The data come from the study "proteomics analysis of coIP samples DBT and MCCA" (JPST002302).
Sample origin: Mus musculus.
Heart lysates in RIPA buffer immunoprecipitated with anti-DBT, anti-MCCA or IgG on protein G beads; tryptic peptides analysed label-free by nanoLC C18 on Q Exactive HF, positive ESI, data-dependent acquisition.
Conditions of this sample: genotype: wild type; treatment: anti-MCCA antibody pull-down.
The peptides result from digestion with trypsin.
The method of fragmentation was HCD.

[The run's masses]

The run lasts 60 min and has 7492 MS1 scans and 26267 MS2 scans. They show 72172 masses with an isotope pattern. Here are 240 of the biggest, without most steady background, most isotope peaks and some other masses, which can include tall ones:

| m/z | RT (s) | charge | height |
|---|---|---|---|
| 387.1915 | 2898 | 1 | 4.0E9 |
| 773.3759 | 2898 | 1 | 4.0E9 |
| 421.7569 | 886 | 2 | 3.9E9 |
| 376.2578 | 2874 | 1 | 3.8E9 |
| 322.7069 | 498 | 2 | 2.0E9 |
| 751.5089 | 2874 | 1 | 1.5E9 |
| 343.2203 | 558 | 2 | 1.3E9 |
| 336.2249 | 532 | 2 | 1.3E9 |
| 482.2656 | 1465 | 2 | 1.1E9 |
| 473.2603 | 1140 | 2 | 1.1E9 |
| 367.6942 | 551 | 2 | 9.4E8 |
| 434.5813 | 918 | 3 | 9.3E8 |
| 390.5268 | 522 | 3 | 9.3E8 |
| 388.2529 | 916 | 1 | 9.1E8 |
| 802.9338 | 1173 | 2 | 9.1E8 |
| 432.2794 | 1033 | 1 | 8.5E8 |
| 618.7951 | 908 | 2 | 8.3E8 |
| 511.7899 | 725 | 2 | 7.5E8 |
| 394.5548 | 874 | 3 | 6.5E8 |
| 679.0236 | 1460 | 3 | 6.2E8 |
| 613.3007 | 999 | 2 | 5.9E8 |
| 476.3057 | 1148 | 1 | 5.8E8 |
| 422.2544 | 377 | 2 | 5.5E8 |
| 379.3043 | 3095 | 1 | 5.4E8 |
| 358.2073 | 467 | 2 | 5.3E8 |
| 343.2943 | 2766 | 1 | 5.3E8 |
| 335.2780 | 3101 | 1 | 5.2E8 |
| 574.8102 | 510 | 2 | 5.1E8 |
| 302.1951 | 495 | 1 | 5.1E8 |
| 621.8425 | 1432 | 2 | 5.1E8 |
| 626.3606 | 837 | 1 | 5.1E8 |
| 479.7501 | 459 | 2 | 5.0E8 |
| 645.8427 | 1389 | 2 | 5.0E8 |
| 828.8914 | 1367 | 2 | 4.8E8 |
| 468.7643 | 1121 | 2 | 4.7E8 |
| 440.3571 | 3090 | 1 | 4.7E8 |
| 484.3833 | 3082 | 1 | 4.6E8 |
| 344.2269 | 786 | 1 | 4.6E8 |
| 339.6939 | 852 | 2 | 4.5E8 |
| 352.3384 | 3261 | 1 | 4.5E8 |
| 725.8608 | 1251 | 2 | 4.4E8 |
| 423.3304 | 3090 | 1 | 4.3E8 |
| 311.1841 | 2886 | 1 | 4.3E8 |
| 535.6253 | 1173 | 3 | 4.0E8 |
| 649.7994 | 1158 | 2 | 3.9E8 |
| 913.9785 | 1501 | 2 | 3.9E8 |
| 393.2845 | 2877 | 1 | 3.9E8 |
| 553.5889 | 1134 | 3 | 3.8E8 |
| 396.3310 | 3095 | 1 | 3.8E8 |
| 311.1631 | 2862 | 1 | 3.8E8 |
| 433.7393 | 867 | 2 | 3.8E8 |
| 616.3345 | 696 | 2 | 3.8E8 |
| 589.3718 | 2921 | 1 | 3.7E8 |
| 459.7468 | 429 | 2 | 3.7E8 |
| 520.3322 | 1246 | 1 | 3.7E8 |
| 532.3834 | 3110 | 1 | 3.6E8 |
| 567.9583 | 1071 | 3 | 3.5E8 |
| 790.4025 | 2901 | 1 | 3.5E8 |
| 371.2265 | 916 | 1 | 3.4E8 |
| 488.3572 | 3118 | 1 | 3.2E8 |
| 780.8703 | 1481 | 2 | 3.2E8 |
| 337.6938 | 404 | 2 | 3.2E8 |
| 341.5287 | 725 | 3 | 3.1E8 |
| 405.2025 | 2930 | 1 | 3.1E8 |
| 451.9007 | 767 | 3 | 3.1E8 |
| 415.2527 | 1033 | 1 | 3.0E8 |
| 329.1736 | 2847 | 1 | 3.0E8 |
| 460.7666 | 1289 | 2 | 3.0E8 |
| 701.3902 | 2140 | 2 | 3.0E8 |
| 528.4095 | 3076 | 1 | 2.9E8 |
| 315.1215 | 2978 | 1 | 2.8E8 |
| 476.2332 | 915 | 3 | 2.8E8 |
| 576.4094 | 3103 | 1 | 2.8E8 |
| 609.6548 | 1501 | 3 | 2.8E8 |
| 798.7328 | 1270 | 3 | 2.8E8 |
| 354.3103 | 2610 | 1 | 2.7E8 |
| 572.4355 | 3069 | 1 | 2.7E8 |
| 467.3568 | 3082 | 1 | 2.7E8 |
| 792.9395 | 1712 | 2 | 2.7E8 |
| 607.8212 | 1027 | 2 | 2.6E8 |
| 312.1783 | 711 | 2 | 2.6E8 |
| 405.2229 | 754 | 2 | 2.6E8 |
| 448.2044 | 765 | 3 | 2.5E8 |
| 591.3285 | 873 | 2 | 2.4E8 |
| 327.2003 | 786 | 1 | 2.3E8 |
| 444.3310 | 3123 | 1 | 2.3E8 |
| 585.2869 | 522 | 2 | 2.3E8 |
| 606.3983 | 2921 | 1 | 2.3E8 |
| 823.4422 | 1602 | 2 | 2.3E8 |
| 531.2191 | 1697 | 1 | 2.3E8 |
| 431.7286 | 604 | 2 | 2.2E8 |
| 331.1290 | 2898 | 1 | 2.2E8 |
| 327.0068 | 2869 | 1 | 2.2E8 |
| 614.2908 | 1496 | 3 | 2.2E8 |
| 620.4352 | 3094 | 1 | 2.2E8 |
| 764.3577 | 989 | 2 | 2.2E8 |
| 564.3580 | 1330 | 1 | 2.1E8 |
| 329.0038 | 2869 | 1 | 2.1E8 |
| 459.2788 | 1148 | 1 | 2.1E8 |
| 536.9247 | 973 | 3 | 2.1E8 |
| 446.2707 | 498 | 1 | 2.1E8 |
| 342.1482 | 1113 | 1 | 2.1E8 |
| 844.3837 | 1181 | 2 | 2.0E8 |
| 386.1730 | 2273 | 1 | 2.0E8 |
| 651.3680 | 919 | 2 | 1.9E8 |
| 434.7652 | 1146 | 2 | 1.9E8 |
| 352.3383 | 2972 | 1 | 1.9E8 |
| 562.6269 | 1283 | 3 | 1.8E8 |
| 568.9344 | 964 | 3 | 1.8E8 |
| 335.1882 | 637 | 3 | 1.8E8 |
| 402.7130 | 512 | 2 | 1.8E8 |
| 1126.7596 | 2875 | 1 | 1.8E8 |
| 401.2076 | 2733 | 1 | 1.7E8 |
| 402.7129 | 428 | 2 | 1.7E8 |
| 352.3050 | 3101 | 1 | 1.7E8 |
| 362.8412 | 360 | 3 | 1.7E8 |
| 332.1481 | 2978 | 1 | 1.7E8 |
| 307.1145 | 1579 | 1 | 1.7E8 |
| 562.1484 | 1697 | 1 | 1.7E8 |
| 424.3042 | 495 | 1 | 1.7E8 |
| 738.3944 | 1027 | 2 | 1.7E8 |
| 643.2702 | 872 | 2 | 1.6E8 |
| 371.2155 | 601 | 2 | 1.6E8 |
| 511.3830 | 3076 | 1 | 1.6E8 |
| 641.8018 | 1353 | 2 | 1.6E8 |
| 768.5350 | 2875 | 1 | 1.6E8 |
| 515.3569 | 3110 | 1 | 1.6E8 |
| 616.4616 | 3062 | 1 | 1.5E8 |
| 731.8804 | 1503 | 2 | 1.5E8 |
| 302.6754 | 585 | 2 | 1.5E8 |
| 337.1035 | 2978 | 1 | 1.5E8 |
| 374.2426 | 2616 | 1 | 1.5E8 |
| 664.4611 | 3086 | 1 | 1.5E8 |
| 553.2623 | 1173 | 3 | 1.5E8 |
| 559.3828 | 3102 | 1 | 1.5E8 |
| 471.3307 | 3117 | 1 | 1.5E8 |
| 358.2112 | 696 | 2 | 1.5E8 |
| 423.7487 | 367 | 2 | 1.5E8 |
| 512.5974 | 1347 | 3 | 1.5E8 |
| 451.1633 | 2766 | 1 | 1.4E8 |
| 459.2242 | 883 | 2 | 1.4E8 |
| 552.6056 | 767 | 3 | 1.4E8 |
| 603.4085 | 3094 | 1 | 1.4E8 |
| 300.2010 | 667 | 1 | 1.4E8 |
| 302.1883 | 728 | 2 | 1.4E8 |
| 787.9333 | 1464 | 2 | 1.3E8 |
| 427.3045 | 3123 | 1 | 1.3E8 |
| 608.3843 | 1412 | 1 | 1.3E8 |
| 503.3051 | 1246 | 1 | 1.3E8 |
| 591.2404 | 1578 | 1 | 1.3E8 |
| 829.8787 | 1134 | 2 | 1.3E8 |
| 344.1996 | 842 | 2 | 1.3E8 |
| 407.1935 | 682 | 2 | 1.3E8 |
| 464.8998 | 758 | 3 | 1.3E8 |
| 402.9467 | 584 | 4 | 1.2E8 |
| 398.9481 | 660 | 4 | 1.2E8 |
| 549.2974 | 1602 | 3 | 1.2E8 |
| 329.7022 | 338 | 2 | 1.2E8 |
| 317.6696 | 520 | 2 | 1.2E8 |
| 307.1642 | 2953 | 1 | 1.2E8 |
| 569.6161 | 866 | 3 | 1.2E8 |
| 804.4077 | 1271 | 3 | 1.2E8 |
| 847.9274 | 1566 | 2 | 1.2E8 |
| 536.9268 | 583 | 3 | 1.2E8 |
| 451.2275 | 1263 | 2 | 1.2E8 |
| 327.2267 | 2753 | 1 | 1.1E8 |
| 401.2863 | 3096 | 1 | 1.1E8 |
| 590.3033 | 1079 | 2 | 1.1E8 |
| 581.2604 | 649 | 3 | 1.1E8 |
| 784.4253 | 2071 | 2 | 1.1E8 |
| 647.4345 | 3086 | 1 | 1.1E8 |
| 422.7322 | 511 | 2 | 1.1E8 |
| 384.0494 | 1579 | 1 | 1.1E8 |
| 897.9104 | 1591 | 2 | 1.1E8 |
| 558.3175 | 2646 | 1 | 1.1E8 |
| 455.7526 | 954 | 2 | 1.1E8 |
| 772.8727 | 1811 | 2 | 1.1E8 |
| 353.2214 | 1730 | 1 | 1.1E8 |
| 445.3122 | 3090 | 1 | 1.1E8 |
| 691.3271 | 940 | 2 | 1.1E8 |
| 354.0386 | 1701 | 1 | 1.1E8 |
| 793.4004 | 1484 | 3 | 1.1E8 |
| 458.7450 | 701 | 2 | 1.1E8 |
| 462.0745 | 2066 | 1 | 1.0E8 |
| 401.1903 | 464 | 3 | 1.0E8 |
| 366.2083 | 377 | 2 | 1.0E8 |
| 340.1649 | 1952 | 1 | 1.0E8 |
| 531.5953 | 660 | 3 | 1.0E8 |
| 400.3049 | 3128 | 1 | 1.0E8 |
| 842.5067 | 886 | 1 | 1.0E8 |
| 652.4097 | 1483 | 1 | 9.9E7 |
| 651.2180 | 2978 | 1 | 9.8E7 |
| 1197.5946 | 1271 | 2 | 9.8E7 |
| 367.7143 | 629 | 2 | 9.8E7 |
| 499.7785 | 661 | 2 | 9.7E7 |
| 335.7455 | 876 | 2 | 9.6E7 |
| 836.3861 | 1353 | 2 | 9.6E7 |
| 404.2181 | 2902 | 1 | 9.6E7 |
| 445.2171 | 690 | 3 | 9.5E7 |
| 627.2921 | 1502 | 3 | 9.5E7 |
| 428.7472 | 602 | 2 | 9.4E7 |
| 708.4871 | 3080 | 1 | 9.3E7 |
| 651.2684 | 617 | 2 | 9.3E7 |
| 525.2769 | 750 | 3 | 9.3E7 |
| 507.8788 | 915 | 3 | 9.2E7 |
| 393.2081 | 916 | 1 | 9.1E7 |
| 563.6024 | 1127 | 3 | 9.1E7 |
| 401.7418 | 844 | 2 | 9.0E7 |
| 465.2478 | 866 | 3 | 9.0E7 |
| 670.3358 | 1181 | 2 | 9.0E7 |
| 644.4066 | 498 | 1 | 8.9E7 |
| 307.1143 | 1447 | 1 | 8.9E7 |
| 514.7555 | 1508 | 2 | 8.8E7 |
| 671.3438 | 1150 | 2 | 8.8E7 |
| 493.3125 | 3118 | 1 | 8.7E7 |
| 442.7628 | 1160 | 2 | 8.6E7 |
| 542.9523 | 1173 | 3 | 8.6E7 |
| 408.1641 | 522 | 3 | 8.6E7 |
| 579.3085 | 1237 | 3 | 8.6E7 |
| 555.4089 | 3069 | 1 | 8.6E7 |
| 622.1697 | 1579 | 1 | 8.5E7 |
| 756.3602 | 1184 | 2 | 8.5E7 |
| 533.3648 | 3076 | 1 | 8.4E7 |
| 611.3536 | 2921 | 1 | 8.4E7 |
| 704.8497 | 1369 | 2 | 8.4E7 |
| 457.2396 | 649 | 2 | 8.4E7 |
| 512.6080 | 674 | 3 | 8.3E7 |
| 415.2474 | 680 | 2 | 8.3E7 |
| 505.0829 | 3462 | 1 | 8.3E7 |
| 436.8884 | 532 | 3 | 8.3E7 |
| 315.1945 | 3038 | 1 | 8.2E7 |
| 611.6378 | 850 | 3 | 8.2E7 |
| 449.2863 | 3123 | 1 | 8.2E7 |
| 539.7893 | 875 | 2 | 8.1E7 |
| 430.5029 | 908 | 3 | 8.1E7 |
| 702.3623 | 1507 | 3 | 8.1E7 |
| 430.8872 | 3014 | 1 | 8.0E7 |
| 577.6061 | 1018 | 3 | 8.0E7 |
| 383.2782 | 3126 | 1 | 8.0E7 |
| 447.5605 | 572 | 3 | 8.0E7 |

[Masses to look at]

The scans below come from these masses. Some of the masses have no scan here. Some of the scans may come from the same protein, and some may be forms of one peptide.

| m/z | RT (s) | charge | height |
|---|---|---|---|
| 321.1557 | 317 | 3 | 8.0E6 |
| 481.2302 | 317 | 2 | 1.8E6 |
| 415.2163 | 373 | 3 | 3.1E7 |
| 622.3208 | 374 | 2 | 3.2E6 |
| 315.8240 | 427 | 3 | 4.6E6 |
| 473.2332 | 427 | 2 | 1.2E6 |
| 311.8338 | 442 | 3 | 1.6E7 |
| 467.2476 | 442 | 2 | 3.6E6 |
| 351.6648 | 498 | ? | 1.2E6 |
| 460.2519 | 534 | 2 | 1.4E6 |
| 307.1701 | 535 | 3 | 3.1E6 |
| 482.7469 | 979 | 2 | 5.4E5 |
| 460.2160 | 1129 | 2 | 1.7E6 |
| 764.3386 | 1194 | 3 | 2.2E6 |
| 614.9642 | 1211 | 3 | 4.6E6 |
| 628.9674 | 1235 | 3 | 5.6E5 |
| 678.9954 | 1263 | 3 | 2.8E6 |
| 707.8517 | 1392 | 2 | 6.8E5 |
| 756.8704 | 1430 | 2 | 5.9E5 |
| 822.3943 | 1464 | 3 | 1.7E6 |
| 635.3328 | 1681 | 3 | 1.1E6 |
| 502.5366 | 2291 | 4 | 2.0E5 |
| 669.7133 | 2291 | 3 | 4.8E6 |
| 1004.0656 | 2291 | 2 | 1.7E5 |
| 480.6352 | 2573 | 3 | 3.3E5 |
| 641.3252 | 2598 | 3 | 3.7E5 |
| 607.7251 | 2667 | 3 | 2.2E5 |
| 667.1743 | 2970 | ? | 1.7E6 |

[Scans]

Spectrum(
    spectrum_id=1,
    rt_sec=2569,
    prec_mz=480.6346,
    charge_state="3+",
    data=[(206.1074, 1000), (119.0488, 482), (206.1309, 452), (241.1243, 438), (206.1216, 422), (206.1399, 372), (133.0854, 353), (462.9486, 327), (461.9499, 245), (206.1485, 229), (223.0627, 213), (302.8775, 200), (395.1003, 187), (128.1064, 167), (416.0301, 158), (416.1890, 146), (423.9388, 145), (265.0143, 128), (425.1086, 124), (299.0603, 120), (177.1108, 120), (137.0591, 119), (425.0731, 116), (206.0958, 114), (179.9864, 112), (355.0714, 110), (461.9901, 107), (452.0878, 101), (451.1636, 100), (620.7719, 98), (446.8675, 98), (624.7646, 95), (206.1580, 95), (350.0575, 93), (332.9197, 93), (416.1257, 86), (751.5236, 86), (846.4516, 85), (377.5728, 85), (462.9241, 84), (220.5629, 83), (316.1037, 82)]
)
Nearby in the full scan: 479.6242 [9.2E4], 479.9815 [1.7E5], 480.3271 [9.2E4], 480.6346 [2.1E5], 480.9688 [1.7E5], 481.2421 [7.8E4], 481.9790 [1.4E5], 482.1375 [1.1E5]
Peak annotations: -
Peptide call: unknown

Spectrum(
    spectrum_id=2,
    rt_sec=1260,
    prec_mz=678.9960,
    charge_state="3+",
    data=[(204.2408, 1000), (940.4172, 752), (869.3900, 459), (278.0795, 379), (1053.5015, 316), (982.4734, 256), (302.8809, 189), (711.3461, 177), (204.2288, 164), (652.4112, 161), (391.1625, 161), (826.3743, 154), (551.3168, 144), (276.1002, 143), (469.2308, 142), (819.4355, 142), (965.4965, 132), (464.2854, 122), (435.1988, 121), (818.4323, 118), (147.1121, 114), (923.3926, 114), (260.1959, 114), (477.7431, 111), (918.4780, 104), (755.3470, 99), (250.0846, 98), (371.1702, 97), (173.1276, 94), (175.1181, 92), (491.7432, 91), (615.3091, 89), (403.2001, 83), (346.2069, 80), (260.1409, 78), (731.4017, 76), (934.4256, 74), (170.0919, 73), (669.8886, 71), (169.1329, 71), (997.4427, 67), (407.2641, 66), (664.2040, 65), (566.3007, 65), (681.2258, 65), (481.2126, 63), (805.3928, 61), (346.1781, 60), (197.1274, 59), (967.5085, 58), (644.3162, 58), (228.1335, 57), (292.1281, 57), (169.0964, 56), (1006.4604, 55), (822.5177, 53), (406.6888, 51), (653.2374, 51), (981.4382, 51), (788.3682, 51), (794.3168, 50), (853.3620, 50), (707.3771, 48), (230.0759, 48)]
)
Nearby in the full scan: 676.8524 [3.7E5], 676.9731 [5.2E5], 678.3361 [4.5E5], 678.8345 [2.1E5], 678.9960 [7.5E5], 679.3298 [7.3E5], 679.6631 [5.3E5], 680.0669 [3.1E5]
Peak annotations: 147.11: y1; 260.20: y2; 407.26: y3; 464.29: y4; 551.32: y5; 711.35: y6; 826.37: y7; 940.42: y8; 1053.50: y9; 276.10: b3; 755.35: b7; 869.39: b8; 435.20: b8^2; 982.47: b9; 491.74: b9^2; 923.39: y8-NH3; 371.17: b4-H2O; 805.39: b8-CH4SO; 918.48: b9-CH4SO; 292.13: SGF internal; 481.21: THQN internal
Peptide call: GAM(ox)ITHQNIINDC(cam)SGFIK
Assignment confidence: high
Protein: Long-chain-fatty-acid--CoA ligase 1 (Acsl1, P41216)

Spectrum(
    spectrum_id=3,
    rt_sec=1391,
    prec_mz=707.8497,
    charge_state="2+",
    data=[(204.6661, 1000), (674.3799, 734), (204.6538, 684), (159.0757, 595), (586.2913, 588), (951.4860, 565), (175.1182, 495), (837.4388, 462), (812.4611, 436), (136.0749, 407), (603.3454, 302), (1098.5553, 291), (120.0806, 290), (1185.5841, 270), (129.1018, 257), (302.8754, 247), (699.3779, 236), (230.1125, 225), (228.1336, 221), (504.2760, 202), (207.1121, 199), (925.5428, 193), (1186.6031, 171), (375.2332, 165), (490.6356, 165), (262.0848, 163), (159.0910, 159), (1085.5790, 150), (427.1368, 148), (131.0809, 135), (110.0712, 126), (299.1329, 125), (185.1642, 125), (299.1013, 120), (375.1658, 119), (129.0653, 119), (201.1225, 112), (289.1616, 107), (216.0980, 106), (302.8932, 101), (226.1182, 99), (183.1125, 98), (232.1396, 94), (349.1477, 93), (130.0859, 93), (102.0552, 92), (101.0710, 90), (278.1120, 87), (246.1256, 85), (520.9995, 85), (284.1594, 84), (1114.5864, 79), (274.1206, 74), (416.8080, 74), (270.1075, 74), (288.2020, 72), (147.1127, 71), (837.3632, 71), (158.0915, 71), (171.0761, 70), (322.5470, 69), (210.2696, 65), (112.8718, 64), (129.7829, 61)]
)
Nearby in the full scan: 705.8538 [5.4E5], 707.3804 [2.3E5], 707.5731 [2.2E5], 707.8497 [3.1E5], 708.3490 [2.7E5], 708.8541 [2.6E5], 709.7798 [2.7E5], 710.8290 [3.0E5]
Peak annotations: 175.12: y1; 288.20: y2; 375.23: y3; 504.28: y4; 603.35: y5; 674.38: y6; 837.44: y7; 951.49: y8; 1098.56: y9; 1185.58: y10; 159.08: b2; 230.11: b3; 158.09: y1-NH3; 299.13: b4-H2O; 131.08: a2; 101.07: GA-CO internal; 129.07: GA internal; 183.11: SI-H2O internal; 201.12: SI internal; 216.10: GAS internal; 278.11: NY internal; 349.15: SFN internal; 102.06: E immonium; 120.08: F immonium; 136.07: Y immonium
Peptide call: TGASFNYAVESIR
Assignment confidence: high
Protein: Ribosome-releasing factor 2, mitochondrial (Gfm2, Q8R2Q4)

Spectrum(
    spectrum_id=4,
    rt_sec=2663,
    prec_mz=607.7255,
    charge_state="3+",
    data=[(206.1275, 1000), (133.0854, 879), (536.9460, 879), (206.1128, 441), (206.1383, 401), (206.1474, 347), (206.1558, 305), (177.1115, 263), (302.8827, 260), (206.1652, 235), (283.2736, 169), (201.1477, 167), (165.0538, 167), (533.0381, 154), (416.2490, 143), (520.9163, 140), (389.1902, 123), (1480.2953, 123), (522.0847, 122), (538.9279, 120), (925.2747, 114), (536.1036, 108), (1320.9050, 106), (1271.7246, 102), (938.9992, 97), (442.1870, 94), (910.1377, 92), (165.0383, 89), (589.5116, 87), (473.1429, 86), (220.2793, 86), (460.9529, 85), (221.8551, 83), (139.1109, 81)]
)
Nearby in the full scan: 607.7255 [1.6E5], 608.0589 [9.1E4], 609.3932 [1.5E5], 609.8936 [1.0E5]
Peak annotations: -
Peptide call: no confident match

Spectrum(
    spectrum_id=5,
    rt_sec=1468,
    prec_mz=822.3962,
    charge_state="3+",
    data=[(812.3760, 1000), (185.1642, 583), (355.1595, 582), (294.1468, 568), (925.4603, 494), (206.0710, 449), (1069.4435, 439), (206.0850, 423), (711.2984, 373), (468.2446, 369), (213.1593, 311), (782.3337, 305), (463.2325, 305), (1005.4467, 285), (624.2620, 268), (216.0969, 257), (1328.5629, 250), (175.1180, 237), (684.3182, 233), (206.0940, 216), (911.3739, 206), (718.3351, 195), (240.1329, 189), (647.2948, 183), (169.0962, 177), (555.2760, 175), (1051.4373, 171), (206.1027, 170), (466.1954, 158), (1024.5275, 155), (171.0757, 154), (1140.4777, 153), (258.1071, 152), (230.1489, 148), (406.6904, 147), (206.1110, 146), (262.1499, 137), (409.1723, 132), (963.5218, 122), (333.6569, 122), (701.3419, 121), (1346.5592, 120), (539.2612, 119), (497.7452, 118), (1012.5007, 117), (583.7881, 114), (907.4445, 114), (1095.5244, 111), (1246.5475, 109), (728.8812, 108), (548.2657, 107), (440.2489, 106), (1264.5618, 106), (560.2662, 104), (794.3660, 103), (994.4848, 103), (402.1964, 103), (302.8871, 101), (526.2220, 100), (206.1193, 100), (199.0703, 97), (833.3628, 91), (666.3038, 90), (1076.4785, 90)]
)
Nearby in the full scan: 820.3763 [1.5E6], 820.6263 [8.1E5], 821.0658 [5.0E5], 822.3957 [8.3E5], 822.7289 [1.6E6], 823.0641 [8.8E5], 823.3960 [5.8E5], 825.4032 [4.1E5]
Peak annotations: 294.15: y2; 409.17: y3; 466.20: y4; 624.26: y6; 711.30: y7; 782.33: y8; 911.37: y9; 1069.44: y11; 1140.48: y12; 1328.56: y14; 213.16: b2; 1024.53: b10; 230.15: y2-CH4SO; 402.20: y4-CH4SO; 560.27: y6-CH4SO; 647.29: y7-CH4SO; 718.34: y8-CH4SO; 1005.45: y11-CH4SO; 1051.44: y11-H2O; 526.22: y11-H2O^2; 1076.48: y12-CH4SO; 1264.56: y14-CH4SO; 185.16: a2; 216.10: ASG internal; 240.13: PAA internal; 258.11: AAD internal; 355.16: PAAD internal; 468.24: PAADL internal; 555.28: PAADLS internal
Peptide call: VIPAADLSEQISTAGTEASGTGN(deam)M(ox)K
Assignment confidence: high
Protein: Glycogen phosphorylase, muscle form (Pygm, Q9WUB3)

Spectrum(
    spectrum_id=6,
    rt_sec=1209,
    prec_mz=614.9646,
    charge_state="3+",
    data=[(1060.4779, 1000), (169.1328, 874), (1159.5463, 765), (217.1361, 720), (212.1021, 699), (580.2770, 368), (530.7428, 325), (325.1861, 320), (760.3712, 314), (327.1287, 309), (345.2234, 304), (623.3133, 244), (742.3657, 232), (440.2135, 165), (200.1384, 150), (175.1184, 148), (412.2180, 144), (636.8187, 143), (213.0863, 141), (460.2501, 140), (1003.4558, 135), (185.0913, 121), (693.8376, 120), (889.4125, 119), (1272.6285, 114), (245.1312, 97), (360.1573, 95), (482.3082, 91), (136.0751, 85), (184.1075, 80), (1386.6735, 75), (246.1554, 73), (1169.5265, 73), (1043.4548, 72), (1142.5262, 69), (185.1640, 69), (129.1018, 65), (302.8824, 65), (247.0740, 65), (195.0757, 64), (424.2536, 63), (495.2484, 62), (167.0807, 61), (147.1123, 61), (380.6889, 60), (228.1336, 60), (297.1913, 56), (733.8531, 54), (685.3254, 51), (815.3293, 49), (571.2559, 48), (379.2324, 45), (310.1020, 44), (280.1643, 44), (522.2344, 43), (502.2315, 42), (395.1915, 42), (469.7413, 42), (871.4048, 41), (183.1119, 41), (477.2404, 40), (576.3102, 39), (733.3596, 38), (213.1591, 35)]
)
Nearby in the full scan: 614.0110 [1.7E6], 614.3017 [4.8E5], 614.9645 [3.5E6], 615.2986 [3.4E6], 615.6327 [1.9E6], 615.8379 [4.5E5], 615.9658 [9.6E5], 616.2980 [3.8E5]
Peak annotations: 175.12: y1; 246.16: y2; 345.22: y3; 460.25: y4; 623.31: y5; 760.37: y6; 380.69: y6^2; 889.41: y7; 1003.46: y8; 502.23: y8^2; 1060.48: y9; 530.74: y9^2; 1159.55: y10; 580.28: y10^2; 1272.63: y11; 636.82: y11^2; 1386.67: y12; 693.84: y12^2; 742.37: y13^2; 495.25: y13^3; 245.13: b2; 360.16: b3; 571.26: b5; 871.40: y7-H2O; 1043.45: y9-NH3; 522.23: y9-NH3^2; 1142.53: y10-NH3; 685.33: y12-NH3^2; 733.36: y13-H2O^2; 733.85: y13-NH3^2; 217.14: a2; 184.11: PN-CO internal; 185.09: DP-CO internal; 185.16: IV-CO internal; 200.14: NI-CO internal; 212.10: PN internal; 213.09: DP internal; 213.16: IV internal; 228.13: NI internal; 247.07: MD internal; 325.19: PNI internal; 327.13: DPN internal; 424.25: PNIV internal; 440.21: DPNI internal; 136.08: Y immonium
Peptide call: IMDPNIVGNEHYDVAR
Assignment confidence: high
Protein: ATP synthase F(1) complex catalytic subunit beta, mitochondrial (Atp5f1b, P56480)

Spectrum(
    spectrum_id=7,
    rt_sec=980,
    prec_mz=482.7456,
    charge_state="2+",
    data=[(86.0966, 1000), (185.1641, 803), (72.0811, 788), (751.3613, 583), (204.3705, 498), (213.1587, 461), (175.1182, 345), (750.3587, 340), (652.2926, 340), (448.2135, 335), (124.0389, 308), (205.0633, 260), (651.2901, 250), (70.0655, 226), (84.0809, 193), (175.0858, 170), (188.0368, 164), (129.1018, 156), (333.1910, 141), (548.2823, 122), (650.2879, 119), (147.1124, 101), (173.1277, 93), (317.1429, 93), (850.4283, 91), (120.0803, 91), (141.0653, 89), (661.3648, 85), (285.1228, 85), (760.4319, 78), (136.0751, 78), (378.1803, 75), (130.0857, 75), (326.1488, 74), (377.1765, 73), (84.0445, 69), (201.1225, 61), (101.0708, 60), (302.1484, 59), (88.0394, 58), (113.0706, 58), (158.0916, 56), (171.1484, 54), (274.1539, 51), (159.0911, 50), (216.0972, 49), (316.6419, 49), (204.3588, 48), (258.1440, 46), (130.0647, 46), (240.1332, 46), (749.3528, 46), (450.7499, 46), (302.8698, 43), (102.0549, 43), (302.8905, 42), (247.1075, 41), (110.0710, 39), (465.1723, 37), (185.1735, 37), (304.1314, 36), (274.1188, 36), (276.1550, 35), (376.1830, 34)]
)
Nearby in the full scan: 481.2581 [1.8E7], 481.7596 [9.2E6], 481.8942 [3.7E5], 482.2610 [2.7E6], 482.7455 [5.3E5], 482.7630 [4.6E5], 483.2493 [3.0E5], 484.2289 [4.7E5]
Peak annotations: 147.11: y1; 333.19: y2; 548.28: y4; 661.36: y5; 760.43: y6; 205.06: b2; 304.13: b3; 129.10: y1-H2O; 130.09: y1-NH3; 141.07: b2-CH4SO; 240.13: b3-CH4SO; 450.75: parent-CH4SO^2; 72.08: V immonium; 84.04: Q-NH3 immonium; 84.08: K-NH3 immonium; 86.10: L/I immonium; 101.07: Q immonium; 159.09: W immonium
Peptide call: GM(ox)VLSQWK
Assignment confidence: fairly high
Protein: F-box only protein 40 (Fbxo40, P62932)

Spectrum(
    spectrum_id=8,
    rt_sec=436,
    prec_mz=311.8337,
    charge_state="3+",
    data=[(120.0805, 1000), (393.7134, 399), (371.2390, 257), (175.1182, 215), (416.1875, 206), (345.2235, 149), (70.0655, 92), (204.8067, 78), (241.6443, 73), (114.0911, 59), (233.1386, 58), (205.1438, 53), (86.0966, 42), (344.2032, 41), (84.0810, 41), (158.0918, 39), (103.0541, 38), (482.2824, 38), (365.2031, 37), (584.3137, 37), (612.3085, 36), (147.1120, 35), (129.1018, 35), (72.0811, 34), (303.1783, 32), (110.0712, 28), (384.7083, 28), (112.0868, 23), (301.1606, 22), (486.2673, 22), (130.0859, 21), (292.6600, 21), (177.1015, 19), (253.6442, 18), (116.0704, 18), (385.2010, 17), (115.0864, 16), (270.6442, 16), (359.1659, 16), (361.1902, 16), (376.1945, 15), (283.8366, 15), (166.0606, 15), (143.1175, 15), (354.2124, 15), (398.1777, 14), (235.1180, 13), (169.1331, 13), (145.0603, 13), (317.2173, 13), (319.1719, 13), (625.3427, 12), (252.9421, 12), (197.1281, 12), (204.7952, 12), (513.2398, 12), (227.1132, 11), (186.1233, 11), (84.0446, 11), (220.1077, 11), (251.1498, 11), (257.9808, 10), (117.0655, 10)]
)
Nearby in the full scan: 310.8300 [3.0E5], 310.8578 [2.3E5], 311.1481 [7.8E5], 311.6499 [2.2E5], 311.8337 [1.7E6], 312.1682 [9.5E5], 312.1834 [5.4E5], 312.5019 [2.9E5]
Peak annotations: 175.12: y1; 371.24: y3; 186.12: y3^2; 486.27: y4; 365.20: y6^2; 393.71: y7^2; 158.09: y1-NH3; 354.21: y3-NH3; 625.34: y5-NH3; 384.71: y7-H2O^2; 385.20: y7-NH3^2; 177.10: a2; 117.07: GS-CO internal; 145.06: GS internal; 169.13: PV-CO internal; 197.13: PV internal; 301.16: GSR internal; 359.17: SRD internal; 416.19: GSRD internal; 70.07: P immonium; 72.08: V immonium; 112.09: R-NH3 immonium; 120.08: F immonium
Peptide call: FGSRDPVR
Assignment confidence: high
Protein: Glycogen phosphorylase, muscle form (Pygm, Q9WUB3)

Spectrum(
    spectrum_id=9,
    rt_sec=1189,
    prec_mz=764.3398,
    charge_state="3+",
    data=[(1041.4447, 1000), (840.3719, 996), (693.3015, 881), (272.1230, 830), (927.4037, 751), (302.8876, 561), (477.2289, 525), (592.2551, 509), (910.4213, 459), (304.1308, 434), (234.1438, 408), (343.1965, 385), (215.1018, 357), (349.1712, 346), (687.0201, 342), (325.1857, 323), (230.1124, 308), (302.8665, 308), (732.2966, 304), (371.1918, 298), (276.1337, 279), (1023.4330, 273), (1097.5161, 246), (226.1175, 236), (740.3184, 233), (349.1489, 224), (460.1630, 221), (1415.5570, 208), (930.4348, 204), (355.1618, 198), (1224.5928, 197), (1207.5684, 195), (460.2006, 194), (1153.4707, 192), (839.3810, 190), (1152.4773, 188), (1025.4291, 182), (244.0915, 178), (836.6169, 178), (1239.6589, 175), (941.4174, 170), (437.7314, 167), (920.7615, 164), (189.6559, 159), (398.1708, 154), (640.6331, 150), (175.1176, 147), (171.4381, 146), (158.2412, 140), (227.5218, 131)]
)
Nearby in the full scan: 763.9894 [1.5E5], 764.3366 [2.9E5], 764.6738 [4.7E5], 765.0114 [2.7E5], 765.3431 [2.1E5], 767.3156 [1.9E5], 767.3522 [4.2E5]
Peak annotations: -
Peptide call: none found

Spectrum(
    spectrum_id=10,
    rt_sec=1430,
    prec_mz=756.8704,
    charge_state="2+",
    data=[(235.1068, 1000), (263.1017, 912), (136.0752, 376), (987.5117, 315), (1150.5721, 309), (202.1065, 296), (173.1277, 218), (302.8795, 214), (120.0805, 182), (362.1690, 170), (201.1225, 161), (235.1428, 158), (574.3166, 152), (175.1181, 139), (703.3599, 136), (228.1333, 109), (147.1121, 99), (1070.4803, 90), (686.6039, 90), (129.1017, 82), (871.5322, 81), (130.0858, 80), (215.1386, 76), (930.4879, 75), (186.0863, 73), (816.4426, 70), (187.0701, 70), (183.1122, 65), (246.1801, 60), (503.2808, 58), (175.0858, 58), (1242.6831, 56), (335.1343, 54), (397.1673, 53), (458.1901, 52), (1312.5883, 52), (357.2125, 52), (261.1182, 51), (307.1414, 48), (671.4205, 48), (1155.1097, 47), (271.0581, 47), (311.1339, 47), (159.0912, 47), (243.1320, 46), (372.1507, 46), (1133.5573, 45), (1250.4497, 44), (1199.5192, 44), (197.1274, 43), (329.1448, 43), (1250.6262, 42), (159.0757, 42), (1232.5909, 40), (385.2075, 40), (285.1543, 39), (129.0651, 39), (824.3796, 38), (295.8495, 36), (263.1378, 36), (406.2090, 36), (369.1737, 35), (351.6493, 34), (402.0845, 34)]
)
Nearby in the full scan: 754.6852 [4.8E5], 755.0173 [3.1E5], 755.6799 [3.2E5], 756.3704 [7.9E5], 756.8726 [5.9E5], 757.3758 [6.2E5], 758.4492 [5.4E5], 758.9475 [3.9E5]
Peak annotations: 147.11: y1; 246.18: y2; 503.28: y4; 574.32: y5; 703.36: y6; 816.44: y7; 930.49: y8; 987.51: y9; 1150.57: y10; 263.10: b2; 362.17: b3; 129.10: y1-H2O; 130.09: y1-NH3; 357.21: y3-H2O; 235.11: a2; 215.14: LE-CO internal; 228.13: NL internal; 235.14: VY-CO internal; 243.13: LE internal; 263.14: VY internal; 285.15: GNL internal; 311.13: EAQ-H2O internal; 329.14: EAQ internal; 335.13: YGN internal; 458.19: EAQE internal; 120.08: F immonium; 136.08: Y immonium
Peptide call: DFVYGNLEAQEVK isolated at M+1
Assignment confidence: high
Protein: F-box only protein 40 (Fbxo40, P62932)

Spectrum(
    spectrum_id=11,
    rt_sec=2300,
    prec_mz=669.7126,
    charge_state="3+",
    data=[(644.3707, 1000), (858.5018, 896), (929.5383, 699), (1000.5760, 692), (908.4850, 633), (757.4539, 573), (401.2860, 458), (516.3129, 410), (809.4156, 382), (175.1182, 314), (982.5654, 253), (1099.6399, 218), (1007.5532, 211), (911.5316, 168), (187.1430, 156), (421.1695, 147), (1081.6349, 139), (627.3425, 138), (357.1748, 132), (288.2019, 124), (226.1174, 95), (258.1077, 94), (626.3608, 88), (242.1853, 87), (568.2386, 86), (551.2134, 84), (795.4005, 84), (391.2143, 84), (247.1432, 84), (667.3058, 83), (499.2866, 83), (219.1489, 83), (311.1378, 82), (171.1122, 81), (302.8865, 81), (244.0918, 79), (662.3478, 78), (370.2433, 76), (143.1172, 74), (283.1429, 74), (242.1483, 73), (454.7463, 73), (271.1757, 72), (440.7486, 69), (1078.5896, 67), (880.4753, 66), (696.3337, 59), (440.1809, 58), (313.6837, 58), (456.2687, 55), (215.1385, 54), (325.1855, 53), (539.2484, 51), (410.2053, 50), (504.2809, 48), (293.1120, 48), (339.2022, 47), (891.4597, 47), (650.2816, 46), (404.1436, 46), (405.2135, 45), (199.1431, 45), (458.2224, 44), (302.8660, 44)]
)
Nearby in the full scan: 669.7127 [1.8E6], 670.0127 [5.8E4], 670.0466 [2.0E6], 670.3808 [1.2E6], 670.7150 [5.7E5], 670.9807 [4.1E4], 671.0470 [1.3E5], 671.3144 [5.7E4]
Peak annotations: 175.12: y1; 288.20: y2; 401.29: y3; 516.31: y4; 644.37: y5; 757.45: y6; 858.50: y7; 929.54: y8; 1000.58: y9; 1099.64: y10; 242.19: b2; 370.24: b3; 499.29: b4; 662.35: b5; 809.42: b6; 405.21: b6^2; 908.49: b7; 454.75: b7^2; 1007.55: b8; 504.28: b8^2; 1078.59: b9; 271.18: y2-NH3; 626.36: y5-H2O; 627.34: y5-NH3; 313.68: y5-H2O^2; 911.53: y8-H2O; 456.27: y8-H2O^2; 982.57: y9-H2O; 1081.63: y10-H2O; 891.46: b7-NH3; 143.12: VA-CO internal; 171.11: VA internal; 187.14: TL-CO internal; 199.14: VV internal; 215.14: TL internal; 219.15: FV-CO internal; 242.15: LQ internal; 244.09: QD internal; 247.14: FV internal; 258.11: QE internal; 283.14: YF-CO internal; 293.11: EY internal; 311.14: YF internal; 357.17: LQD internal; 410.21: YFV internal; 421.17: QEY internal; 440.18: EYF internal; 458.22: TLQD internal; 539.25: EYFV internal; 568.24: QEYF internal
Peptide call: LKQEYFVVAATLQDIIR
Assignment confidence: high
Protein: Glycogen phosphorylase, muscle form (Pygm, Q9WUB3) (or a close relative)

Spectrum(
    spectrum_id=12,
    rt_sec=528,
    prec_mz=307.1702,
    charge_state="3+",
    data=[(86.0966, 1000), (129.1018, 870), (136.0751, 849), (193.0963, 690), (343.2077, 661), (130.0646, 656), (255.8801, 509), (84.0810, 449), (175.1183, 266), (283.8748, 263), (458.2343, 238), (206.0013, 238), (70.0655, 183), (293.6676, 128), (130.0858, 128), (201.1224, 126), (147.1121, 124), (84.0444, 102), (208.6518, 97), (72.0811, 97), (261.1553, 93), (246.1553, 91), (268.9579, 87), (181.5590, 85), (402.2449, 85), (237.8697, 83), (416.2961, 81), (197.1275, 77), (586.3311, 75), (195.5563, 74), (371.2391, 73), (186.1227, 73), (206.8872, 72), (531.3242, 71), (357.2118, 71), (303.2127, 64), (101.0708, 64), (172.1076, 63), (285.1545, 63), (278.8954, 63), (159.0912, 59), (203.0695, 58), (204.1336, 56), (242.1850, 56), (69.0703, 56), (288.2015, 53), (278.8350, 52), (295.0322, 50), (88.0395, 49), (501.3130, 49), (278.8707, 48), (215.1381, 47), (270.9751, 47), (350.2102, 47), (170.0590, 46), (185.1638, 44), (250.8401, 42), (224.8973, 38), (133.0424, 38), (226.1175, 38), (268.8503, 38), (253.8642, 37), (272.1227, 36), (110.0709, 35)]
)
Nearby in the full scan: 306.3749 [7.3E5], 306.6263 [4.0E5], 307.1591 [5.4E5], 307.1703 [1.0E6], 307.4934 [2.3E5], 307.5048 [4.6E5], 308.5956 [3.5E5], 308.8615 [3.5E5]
Peak annotations: 175.12: y1; 246.16: y2; 343.21: y3; 172.11: y3^2; 458.23: y4; 586.33: y5; 293.67: y5^2; 350.21: y6^2; 285.15: y5-NH3^2; 193.10: a2; 242.19: LK internal; 357.21: LKD internal; 70.07: P immonium; 84.08: K-NH3 immonium; 86.10: L/I immonium; 88.04: D immonium; 136.08: Y immonium
Peptide call: GYLKDPAR
Assignment confidence: high
Protein: Long-chain-fatty-acid--CoA ligase 1 (Acsl1, P41216)

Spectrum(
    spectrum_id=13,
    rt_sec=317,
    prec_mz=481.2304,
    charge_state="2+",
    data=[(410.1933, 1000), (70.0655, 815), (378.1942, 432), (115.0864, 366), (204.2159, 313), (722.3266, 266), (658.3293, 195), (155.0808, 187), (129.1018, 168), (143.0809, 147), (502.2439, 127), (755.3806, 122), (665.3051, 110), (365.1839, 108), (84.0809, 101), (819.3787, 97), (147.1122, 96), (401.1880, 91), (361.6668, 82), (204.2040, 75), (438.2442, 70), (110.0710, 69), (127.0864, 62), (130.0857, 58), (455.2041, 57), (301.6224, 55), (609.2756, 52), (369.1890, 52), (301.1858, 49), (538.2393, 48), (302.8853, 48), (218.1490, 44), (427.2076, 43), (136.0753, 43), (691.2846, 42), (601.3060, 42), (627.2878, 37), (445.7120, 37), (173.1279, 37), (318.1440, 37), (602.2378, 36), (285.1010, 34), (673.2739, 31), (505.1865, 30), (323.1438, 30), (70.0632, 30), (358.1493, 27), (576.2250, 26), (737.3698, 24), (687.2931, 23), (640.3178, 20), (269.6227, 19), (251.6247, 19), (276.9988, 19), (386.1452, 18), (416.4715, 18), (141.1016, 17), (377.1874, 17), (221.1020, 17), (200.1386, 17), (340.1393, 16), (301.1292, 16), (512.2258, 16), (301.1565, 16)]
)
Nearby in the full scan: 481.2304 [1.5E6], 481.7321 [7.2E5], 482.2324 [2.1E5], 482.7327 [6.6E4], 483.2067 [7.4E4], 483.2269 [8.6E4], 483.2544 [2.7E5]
Peak annotations: 147.11: y1; 218.15: y2; 365.18: y3; 502.24: y4; 251.62: y4^2; 665.31: y5; 722.33: y6; 361.67: y6^2; 819.38: y7; 410.19: y7^2; 445.71: y8^2; 143.08: b2; 129.10: y1-H2O; 130.09: y1-NH3; 200.14: y2-H2O; 301.19: y3-CH4SO; 438.24: y4-CH4SO; 601.31: y5-CH4SO; 658.33: y6-CH4SO; 755.38: y7-CH4SO; 378.19: y7-CH4SO^2; 115.09: a2; 127.09: PG-CO internal; 155.08: PG internal; 285.10: HM(ox) internal; 301.13: YH internal; 318.14: PGY internal; 358.15: GYH internal; 455.20: PGYH internal; 505.19: GYHM(ox) internal; 602.24: PGYHM(ox) internal; 673.27: PGYHM(ox)A internal; 70.07: P immonium; 84.08: K-NH3 immonium; 110.07: H immonium; 136.08: Y immonium
Peptide call: AAPGYHM(ox)AK
Assignment confidence: high
Protein: Glycogen phosphorylase, muscle form (Pygm, Q9WUB3) (or a close relative)

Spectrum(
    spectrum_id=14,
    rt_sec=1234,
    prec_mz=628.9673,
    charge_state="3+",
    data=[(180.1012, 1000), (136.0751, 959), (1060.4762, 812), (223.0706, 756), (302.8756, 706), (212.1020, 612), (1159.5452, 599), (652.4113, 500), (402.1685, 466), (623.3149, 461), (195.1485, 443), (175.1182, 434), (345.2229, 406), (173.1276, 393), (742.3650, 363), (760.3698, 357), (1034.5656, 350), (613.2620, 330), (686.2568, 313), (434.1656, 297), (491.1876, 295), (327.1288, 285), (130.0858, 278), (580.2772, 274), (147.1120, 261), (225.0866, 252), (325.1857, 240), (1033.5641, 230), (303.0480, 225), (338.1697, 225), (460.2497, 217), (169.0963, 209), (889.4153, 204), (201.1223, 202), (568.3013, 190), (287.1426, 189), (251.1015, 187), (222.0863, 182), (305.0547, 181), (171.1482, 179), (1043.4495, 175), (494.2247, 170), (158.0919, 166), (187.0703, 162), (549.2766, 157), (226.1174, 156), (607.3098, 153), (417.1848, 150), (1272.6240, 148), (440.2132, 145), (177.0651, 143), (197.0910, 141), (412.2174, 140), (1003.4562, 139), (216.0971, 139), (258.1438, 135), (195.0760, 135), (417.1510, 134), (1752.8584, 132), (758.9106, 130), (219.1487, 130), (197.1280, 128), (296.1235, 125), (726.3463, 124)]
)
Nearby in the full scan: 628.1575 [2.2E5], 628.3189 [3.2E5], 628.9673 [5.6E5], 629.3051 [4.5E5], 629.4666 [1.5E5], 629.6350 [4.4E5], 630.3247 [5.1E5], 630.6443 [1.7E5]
Compared with scan 6, this peptide measures about 42.01 Da heavier. Recurring here: that scan's y6, y7, y8, y9, y10, y10^2, y11 and y13^2. Shifted by that mass: that scan's b2 to 287.14, b3 to 402.17, b5 to 613.26.
Peak annotations: 175.12: y1; 345.22: y3; 460.25: y4; 623.31: y5; 760.37: y6; 889.42: y7; 1003.46: y8; 1060.48: y9; 1159.55: y10; 580.28: y10^2; 1272.62: y11; 742.37: y13^2; 287.14: b2; 402.17: b3; 613.26: b5; 726.35: b6; 158.09: y1-NH3; 1043.45: y9-NH3; 325.19: PNI internal; 327.13: DPN internal; 440.21: DPNI internal; 136.08: Y immonium
Peptide call: (ac)-IMDPNIVGNEHYDVAR
Assignment confidence: fairly high
Protein: ATP synthase F(1) complex catalytic subunit beta, mitochondrial (Atp5f1b, P56480)

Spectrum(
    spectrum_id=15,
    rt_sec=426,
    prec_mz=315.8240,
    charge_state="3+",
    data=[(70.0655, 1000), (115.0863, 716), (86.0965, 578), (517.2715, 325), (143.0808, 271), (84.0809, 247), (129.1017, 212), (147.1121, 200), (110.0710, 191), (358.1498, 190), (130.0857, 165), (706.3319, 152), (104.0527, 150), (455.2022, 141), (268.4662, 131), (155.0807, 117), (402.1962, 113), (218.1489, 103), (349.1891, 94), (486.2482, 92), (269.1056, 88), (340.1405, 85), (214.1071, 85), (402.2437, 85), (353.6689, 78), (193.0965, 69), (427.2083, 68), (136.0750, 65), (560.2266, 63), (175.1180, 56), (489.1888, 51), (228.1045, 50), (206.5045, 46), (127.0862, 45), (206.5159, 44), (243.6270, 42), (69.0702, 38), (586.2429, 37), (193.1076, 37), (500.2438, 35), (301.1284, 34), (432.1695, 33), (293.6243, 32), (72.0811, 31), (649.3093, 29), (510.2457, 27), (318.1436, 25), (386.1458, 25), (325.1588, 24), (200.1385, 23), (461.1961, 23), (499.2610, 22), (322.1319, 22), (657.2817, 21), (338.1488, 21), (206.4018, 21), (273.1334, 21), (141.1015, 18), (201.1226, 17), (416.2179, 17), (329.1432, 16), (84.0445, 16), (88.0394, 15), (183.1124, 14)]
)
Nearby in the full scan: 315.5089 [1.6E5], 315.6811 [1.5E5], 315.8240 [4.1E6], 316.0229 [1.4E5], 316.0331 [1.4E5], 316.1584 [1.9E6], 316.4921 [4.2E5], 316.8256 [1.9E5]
Against scan 13, this peptide measures about 16.00 Da lighter. Recurring here: scan 13's b2, y1 and y2. Shifted by that mass, divided by the ion's charge: scan 13's y3 to 349.19, y4 to 486.25, y4^2 to 243.63, y5 to 649.31, y6 to 706.33.
Peak annotations: 147.11: y1; 218.15: y2; 349.19: y3; 486.25: y4; 243.63: y4^2; 649.31: y5; 325.16: y5^2; 706.33: y6; 353.67: y6^2; 402.20: y7^2; 268.47: y7^3; 143.08: b2; 129.10: y1-H2O; 130.09: y1-NH3; 200.14: y2-H2O; 201.12: y2-NH3; 115.09: a2; 127.09: PG-CO internal; 155.08: PG internal; 269.11: HM internal; 273.13: YH-CO internal; 301.13: YH internal; 318.14: PGY internal; 340.14: HMA internal; 358.15: GYH internal; 432.17: YHM internal; 455.20: PGYH internal; 489.19: GYHM internal; 586.24: PGYHM internal; 657.28: PGYHMA internal; 70.07: P immonium; 84.08: K-NH3 immonium; 104.05: M immonium; 110.07: H immonium; 136.08: Y immonium
Peptide call: AAPGYHMAK
Assignment confidence: high
Protein: Glycogen phosphorylase, muscle form (Pygm, Q9WUB3) (or a close relative)

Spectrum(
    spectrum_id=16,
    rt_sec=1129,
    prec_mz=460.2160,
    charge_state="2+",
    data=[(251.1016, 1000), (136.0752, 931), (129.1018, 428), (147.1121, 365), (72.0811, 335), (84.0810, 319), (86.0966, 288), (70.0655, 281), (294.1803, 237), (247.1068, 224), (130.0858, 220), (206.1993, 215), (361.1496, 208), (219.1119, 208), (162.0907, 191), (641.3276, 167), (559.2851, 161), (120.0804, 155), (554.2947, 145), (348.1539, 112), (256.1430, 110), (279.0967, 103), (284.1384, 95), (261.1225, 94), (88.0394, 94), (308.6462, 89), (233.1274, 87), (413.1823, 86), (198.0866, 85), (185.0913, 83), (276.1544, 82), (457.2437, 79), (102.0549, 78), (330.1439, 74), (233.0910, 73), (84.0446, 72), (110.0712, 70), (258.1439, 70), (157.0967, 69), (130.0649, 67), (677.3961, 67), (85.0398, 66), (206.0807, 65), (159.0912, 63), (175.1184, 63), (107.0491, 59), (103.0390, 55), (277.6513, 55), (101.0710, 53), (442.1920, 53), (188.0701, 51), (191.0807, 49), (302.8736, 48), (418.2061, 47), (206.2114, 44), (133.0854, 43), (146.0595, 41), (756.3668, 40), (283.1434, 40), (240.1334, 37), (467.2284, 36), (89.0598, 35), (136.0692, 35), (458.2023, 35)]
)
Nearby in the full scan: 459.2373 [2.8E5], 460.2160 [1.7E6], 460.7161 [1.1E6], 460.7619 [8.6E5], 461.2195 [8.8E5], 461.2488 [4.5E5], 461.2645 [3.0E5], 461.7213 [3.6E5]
Peak annotations: 147.11: y1; 276.15: y2; 559.29: y4; 247.11: b2; 361.15: b3; 458.20: b4; 129.10: y1-H2O; 130.09: y1-NH3; 258.14: y2-H2O; 162.09: a1; 219.11: a2; 413.18: PWE internal; 70.07: P immonium; 84.04: E-H2O immonium; 84.08: K-NH3 immonium; 102.05: E immonium; 136.08: Y immonium; 159.09: W immonium
Peptide call: (+26)-YGNPWEK
Assignment confidence: medium
Also possible: DYSPYFK [very low]
The fragments do not clearly separate these candidates.
Protein: Glycogen phosphorylase, muscle form (Pygm, Q9WUB3) (or a close relative), if the peptide is right

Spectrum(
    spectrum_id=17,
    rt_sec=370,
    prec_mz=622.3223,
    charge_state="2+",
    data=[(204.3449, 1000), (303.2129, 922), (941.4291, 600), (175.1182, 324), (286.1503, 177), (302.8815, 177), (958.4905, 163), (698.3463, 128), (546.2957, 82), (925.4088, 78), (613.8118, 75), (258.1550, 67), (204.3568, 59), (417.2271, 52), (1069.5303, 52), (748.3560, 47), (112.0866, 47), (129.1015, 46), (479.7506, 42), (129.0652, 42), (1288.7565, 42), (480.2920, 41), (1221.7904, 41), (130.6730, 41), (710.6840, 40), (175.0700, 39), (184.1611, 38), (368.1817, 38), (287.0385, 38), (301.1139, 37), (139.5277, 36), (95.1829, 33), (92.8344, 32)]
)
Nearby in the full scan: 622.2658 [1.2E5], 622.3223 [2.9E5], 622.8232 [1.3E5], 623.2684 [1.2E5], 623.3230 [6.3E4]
Peak annotations: 175.12: y1; 303.21: y2; 546.30: y4; 748.36: y6; 958.49: y8; 479.75: y8^2; 286.15: b2; 698.35: b6; 941.43: b8; 1069.53: b9; 258.16: a2; 613.81: parent-NH3^2; 112.09: R-NH3 immonium
Peptide call: (ac)-SRPLSDQDKR
Assignment confidence: high
Protein: Glycogen phosphorylase, muscle form (Pygm, Q9WUB3)

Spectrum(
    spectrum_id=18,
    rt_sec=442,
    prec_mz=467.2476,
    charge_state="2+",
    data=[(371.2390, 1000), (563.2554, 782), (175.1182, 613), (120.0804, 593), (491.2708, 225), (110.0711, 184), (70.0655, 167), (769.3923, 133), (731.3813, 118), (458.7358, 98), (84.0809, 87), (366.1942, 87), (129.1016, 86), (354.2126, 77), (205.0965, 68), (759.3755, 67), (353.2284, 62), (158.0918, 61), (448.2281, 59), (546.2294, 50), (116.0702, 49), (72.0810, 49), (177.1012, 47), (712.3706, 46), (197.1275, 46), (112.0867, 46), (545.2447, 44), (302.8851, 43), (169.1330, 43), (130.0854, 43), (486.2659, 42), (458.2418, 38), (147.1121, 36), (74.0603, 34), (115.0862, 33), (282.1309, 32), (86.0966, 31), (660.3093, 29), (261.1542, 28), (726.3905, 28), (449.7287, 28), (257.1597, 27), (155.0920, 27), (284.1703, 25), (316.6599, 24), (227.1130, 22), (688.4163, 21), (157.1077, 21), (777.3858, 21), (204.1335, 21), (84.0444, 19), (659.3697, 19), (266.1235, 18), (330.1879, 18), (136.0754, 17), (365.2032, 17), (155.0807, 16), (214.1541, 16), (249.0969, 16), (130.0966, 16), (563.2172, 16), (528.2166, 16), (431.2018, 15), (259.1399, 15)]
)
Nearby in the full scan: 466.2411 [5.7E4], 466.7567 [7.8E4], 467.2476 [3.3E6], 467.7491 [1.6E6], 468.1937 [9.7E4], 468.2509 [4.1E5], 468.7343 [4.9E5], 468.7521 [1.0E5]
Same neutral mass as scan 8, at another charge and at about the same time. Recurring here: that scan's y1, y3, y4 and y6^2.
Peak annotations: 175.12: y1; 371.24: y3; 486.27: y4; 365.20: y6^2; 205.10: b2; 448.23: b4; 563.26: b5; 282.13: b5^2; 660.31: b6; 759.38: b7; 157.11: y1-H2O; 158.09: y1-NH3; 257.16: y2-NH3; 353.23: y3-H2O; 354.21: y3-NH3; 712.37: y6-NH3; 769.39: y7-NH3; 431.20: b4-NH3; 545.24: b5-H2O; 546.23: b5-NH3; 177.10: a2; 731.38: a7; 458.24: parent-H2O^2; 458.74: parent-NH3^2; 169.13: PV-CO internal; 197.13: PV internal; 70.07: P immonium; 72.08: V immonium; 112.09: R-NH3 immonium; 120.08: F immonium
Peptide call: FGSRDPVR
Assignment confidence: high
Protein: Glycogen phosphorylase, muscle form (Pygm, Q9WUB3)

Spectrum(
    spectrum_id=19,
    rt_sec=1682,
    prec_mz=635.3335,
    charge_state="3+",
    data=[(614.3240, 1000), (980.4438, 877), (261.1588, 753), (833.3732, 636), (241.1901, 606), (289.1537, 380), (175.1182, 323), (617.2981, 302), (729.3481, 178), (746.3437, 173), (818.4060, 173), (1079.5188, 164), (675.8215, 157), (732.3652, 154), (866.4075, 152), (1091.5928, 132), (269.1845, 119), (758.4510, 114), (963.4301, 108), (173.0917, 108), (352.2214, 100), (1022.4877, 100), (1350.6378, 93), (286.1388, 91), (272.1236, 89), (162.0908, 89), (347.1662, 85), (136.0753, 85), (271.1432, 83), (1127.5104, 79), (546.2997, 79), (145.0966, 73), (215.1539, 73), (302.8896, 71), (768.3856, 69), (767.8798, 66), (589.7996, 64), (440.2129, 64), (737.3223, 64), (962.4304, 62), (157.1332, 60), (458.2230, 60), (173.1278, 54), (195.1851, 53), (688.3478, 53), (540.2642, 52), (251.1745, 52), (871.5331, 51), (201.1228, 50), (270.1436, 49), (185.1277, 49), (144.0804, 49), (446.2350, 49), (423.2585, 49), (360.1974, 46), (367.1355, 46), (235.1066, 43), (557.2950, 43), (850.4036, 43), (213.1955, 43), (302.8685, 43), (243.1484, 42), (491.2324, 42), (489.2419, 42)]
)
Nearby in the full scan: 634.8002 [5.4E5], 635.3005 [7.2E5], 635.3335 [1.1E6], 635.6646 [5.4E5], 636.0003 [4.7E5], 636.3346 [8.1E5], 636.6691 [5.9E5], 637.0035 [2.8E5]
Peak annotations: 175.12: y1; 347.17: y3; 446.24: y4; 614.32: y6; 729.35: y7; 866.41: y8; 980.44: y9; 1079.52: y10; 540.26: y10^2; 589.80: y11^2; 1350.64: y13; 675.82: y13^2; 732.37: y14^2; 767.88: y15^2; 818.41: y16^2; 269.18: b2; 963.43: y9-NH3; 251.17: b2-H2O; 352.22: b3-H2O; 423.26: b4-H2O; 241.19: a2; 145.10: TA-CO internal; 157.13: AI-CO internal; 173.09: TA internal; 185.13: AI internal; 272.12: GDV internal; 286.14: IGD internal; 367.14: NHD internal; 440.21: PAVGD internal; 768.39: y15^2 M+1
Peptide call: (ac)-LITAIGDVVNHDPAVGDR
Assignment confidence: medium
Protein: Glycogen phosphorylase, muscle form (Pygm, Q9WUB3), if the peptide is right

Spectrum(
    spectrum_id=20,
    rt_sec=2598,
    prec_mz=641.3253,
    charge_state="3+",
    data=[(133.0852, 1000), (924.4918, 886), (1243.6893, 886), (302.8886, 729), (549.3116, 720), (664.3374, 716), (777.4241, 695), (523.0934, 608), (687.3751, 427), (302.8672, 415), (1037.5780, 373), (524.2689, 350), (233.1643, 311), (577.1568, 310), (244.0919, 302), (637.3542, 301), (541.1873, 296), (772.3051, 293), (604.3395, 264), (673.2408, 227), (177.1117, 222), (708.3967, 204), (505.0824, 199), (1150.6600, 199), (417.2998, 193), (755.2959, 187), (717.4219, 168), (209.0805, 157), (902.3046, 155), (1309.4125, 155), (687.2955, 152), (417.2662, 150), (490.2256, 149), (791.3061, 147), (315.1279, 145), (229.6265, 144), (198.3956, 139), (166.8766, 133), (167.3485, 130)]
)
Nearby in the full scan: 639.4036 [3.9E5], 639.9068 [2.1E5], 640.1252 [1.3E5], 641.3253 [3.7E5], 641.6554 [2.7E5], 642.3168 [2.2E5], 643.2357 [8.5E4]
Peak annotations: 549.31: y4; 664.34: y5; 777.42: y6; 924.49: y7; 1037.58: y8; 1150.66: y9; 244.09: b2; 673.24: b6; 772.31: b7; 541.19: b5-NH3; 315.13: QEG internal; 490.23: FIDN internal
Peptide call: DQEGQDVLLFIDNIFR
Assignment confidence: high
Protein: ATP synthase F(1) complex catalytic subunit beta, mitochondrial (Atp5f1b, P56480)

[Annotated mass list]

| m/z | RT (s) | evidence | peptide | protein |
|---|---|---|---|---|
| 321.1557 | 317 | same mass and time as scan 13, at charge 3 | AAPGYHM(ox)AK | Pygm (or a close relative) |
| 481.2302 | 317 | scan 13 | AAPGYHM(ox)AK | Pygm (or a close relative) |
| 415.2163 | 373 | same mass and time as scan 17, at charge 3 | (ac)-SRPLSDQDKR | Pygm |
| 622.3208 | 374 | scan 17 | (ac)-SRPLSDQDKR | Pygm |
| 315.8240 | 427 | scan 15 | AAPGYHMAK | Pygm (or a close relative) |
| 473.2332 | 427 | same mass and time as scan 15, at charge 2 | AAPGYHMAK | Pygm (or a close relative) |
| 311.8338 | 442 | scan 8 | FGSRDPVR | Pygm |
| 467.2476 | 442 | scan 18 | FGSRDPVR | Pygm |
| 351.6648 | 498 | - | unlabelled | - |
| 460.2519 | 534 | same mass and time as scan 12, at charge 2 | GYLKDPAR | Acsl1 |
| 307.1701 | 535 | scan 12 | GYLKDPAR | Acsl1 |
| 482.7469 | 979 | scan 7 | GM(ox)VLSQWK | Fbxo40 |
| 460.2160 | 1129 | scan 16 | (+26)-YGNPWEK (uncertain) | Pygm (or a close relative), if the peptide is right |
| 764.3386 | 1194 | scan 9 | unlabelled | - |
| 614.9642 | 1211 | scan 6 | IMDPNIVGNEHYDVAR | Atp5f1b |
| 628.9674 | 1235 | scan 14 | (ac)-IMDPNIVGNEHYDVAR | Atp5f1b |
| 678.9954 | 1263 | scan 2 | GAM(ox)ITHQNIINDC(cam)SGFIK | Acsl1 |
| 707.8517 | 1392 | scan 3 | TGASFNYAVESIR | Gfm2 |
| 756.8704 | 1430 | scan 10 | DFVYGNLEAQEVK isolated at M+1 | Fbxo40 |
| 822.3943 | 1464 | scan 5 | VIPAADLSEQISTAGTEASGTGN(deam)M(ox)K | Pygm |
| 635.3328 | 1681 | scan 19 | (ac)-LITAIGDVVNHDPAVGDR (uncertain) | Pygm, if the peptide is right |
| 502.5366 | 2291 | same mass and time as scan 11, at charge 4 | LKQEYFVVAATLQDIIR | Pygm (or a close relative) |
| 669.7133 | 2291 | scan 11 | LKQEYFVVAATLQDIIR | Pygm (or a close relative) |
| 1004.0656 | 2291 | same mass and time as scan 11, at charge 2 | LKQEYFVVAATLQDIIR | Pygm (or a close relative) |
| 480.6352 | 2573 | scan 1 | unlabelled | - |
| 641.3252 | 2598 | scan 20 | DQEGQDVLLFIDNIFR | Atp5f1b |
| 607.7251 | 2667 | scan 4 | unlabelled | - |
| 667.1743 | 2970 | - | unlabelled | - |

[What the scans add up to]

- Scans 2 and 12: 2 peptides of Long-chain-fatty-acid--CoA ligase 1 (Acsl1, P41216). These scans cover residues 286-303 and 519-526 of its 699 residues.
- Scans 5, 8, 11, 13, 15, 17 and 18: 5 peptides of Glycogen phosphorylase, muscle form (Pygm, Q9WUB3). These scans cover residues 2-11, 294-310, 317-324, 610-618 and 657-681 of its 842 residues. 2 of the peptides could also come from a close relative. Scans 16 and 19 may belong here too.
- Scans 6, 14 and 20: 2 peptides of ATP synthase F(1) complex catalytic subunit beta, mitochondrial (Atp5f1b, P56480). These scans cover residues 295-310 and 407-422 of its 529 residues.
- Scans 7 and 10: 2 peptides of F-box only protein 40 (Fbxo40, P62932). These scans cover residues 334-346 and 617-624 of its 710 residues.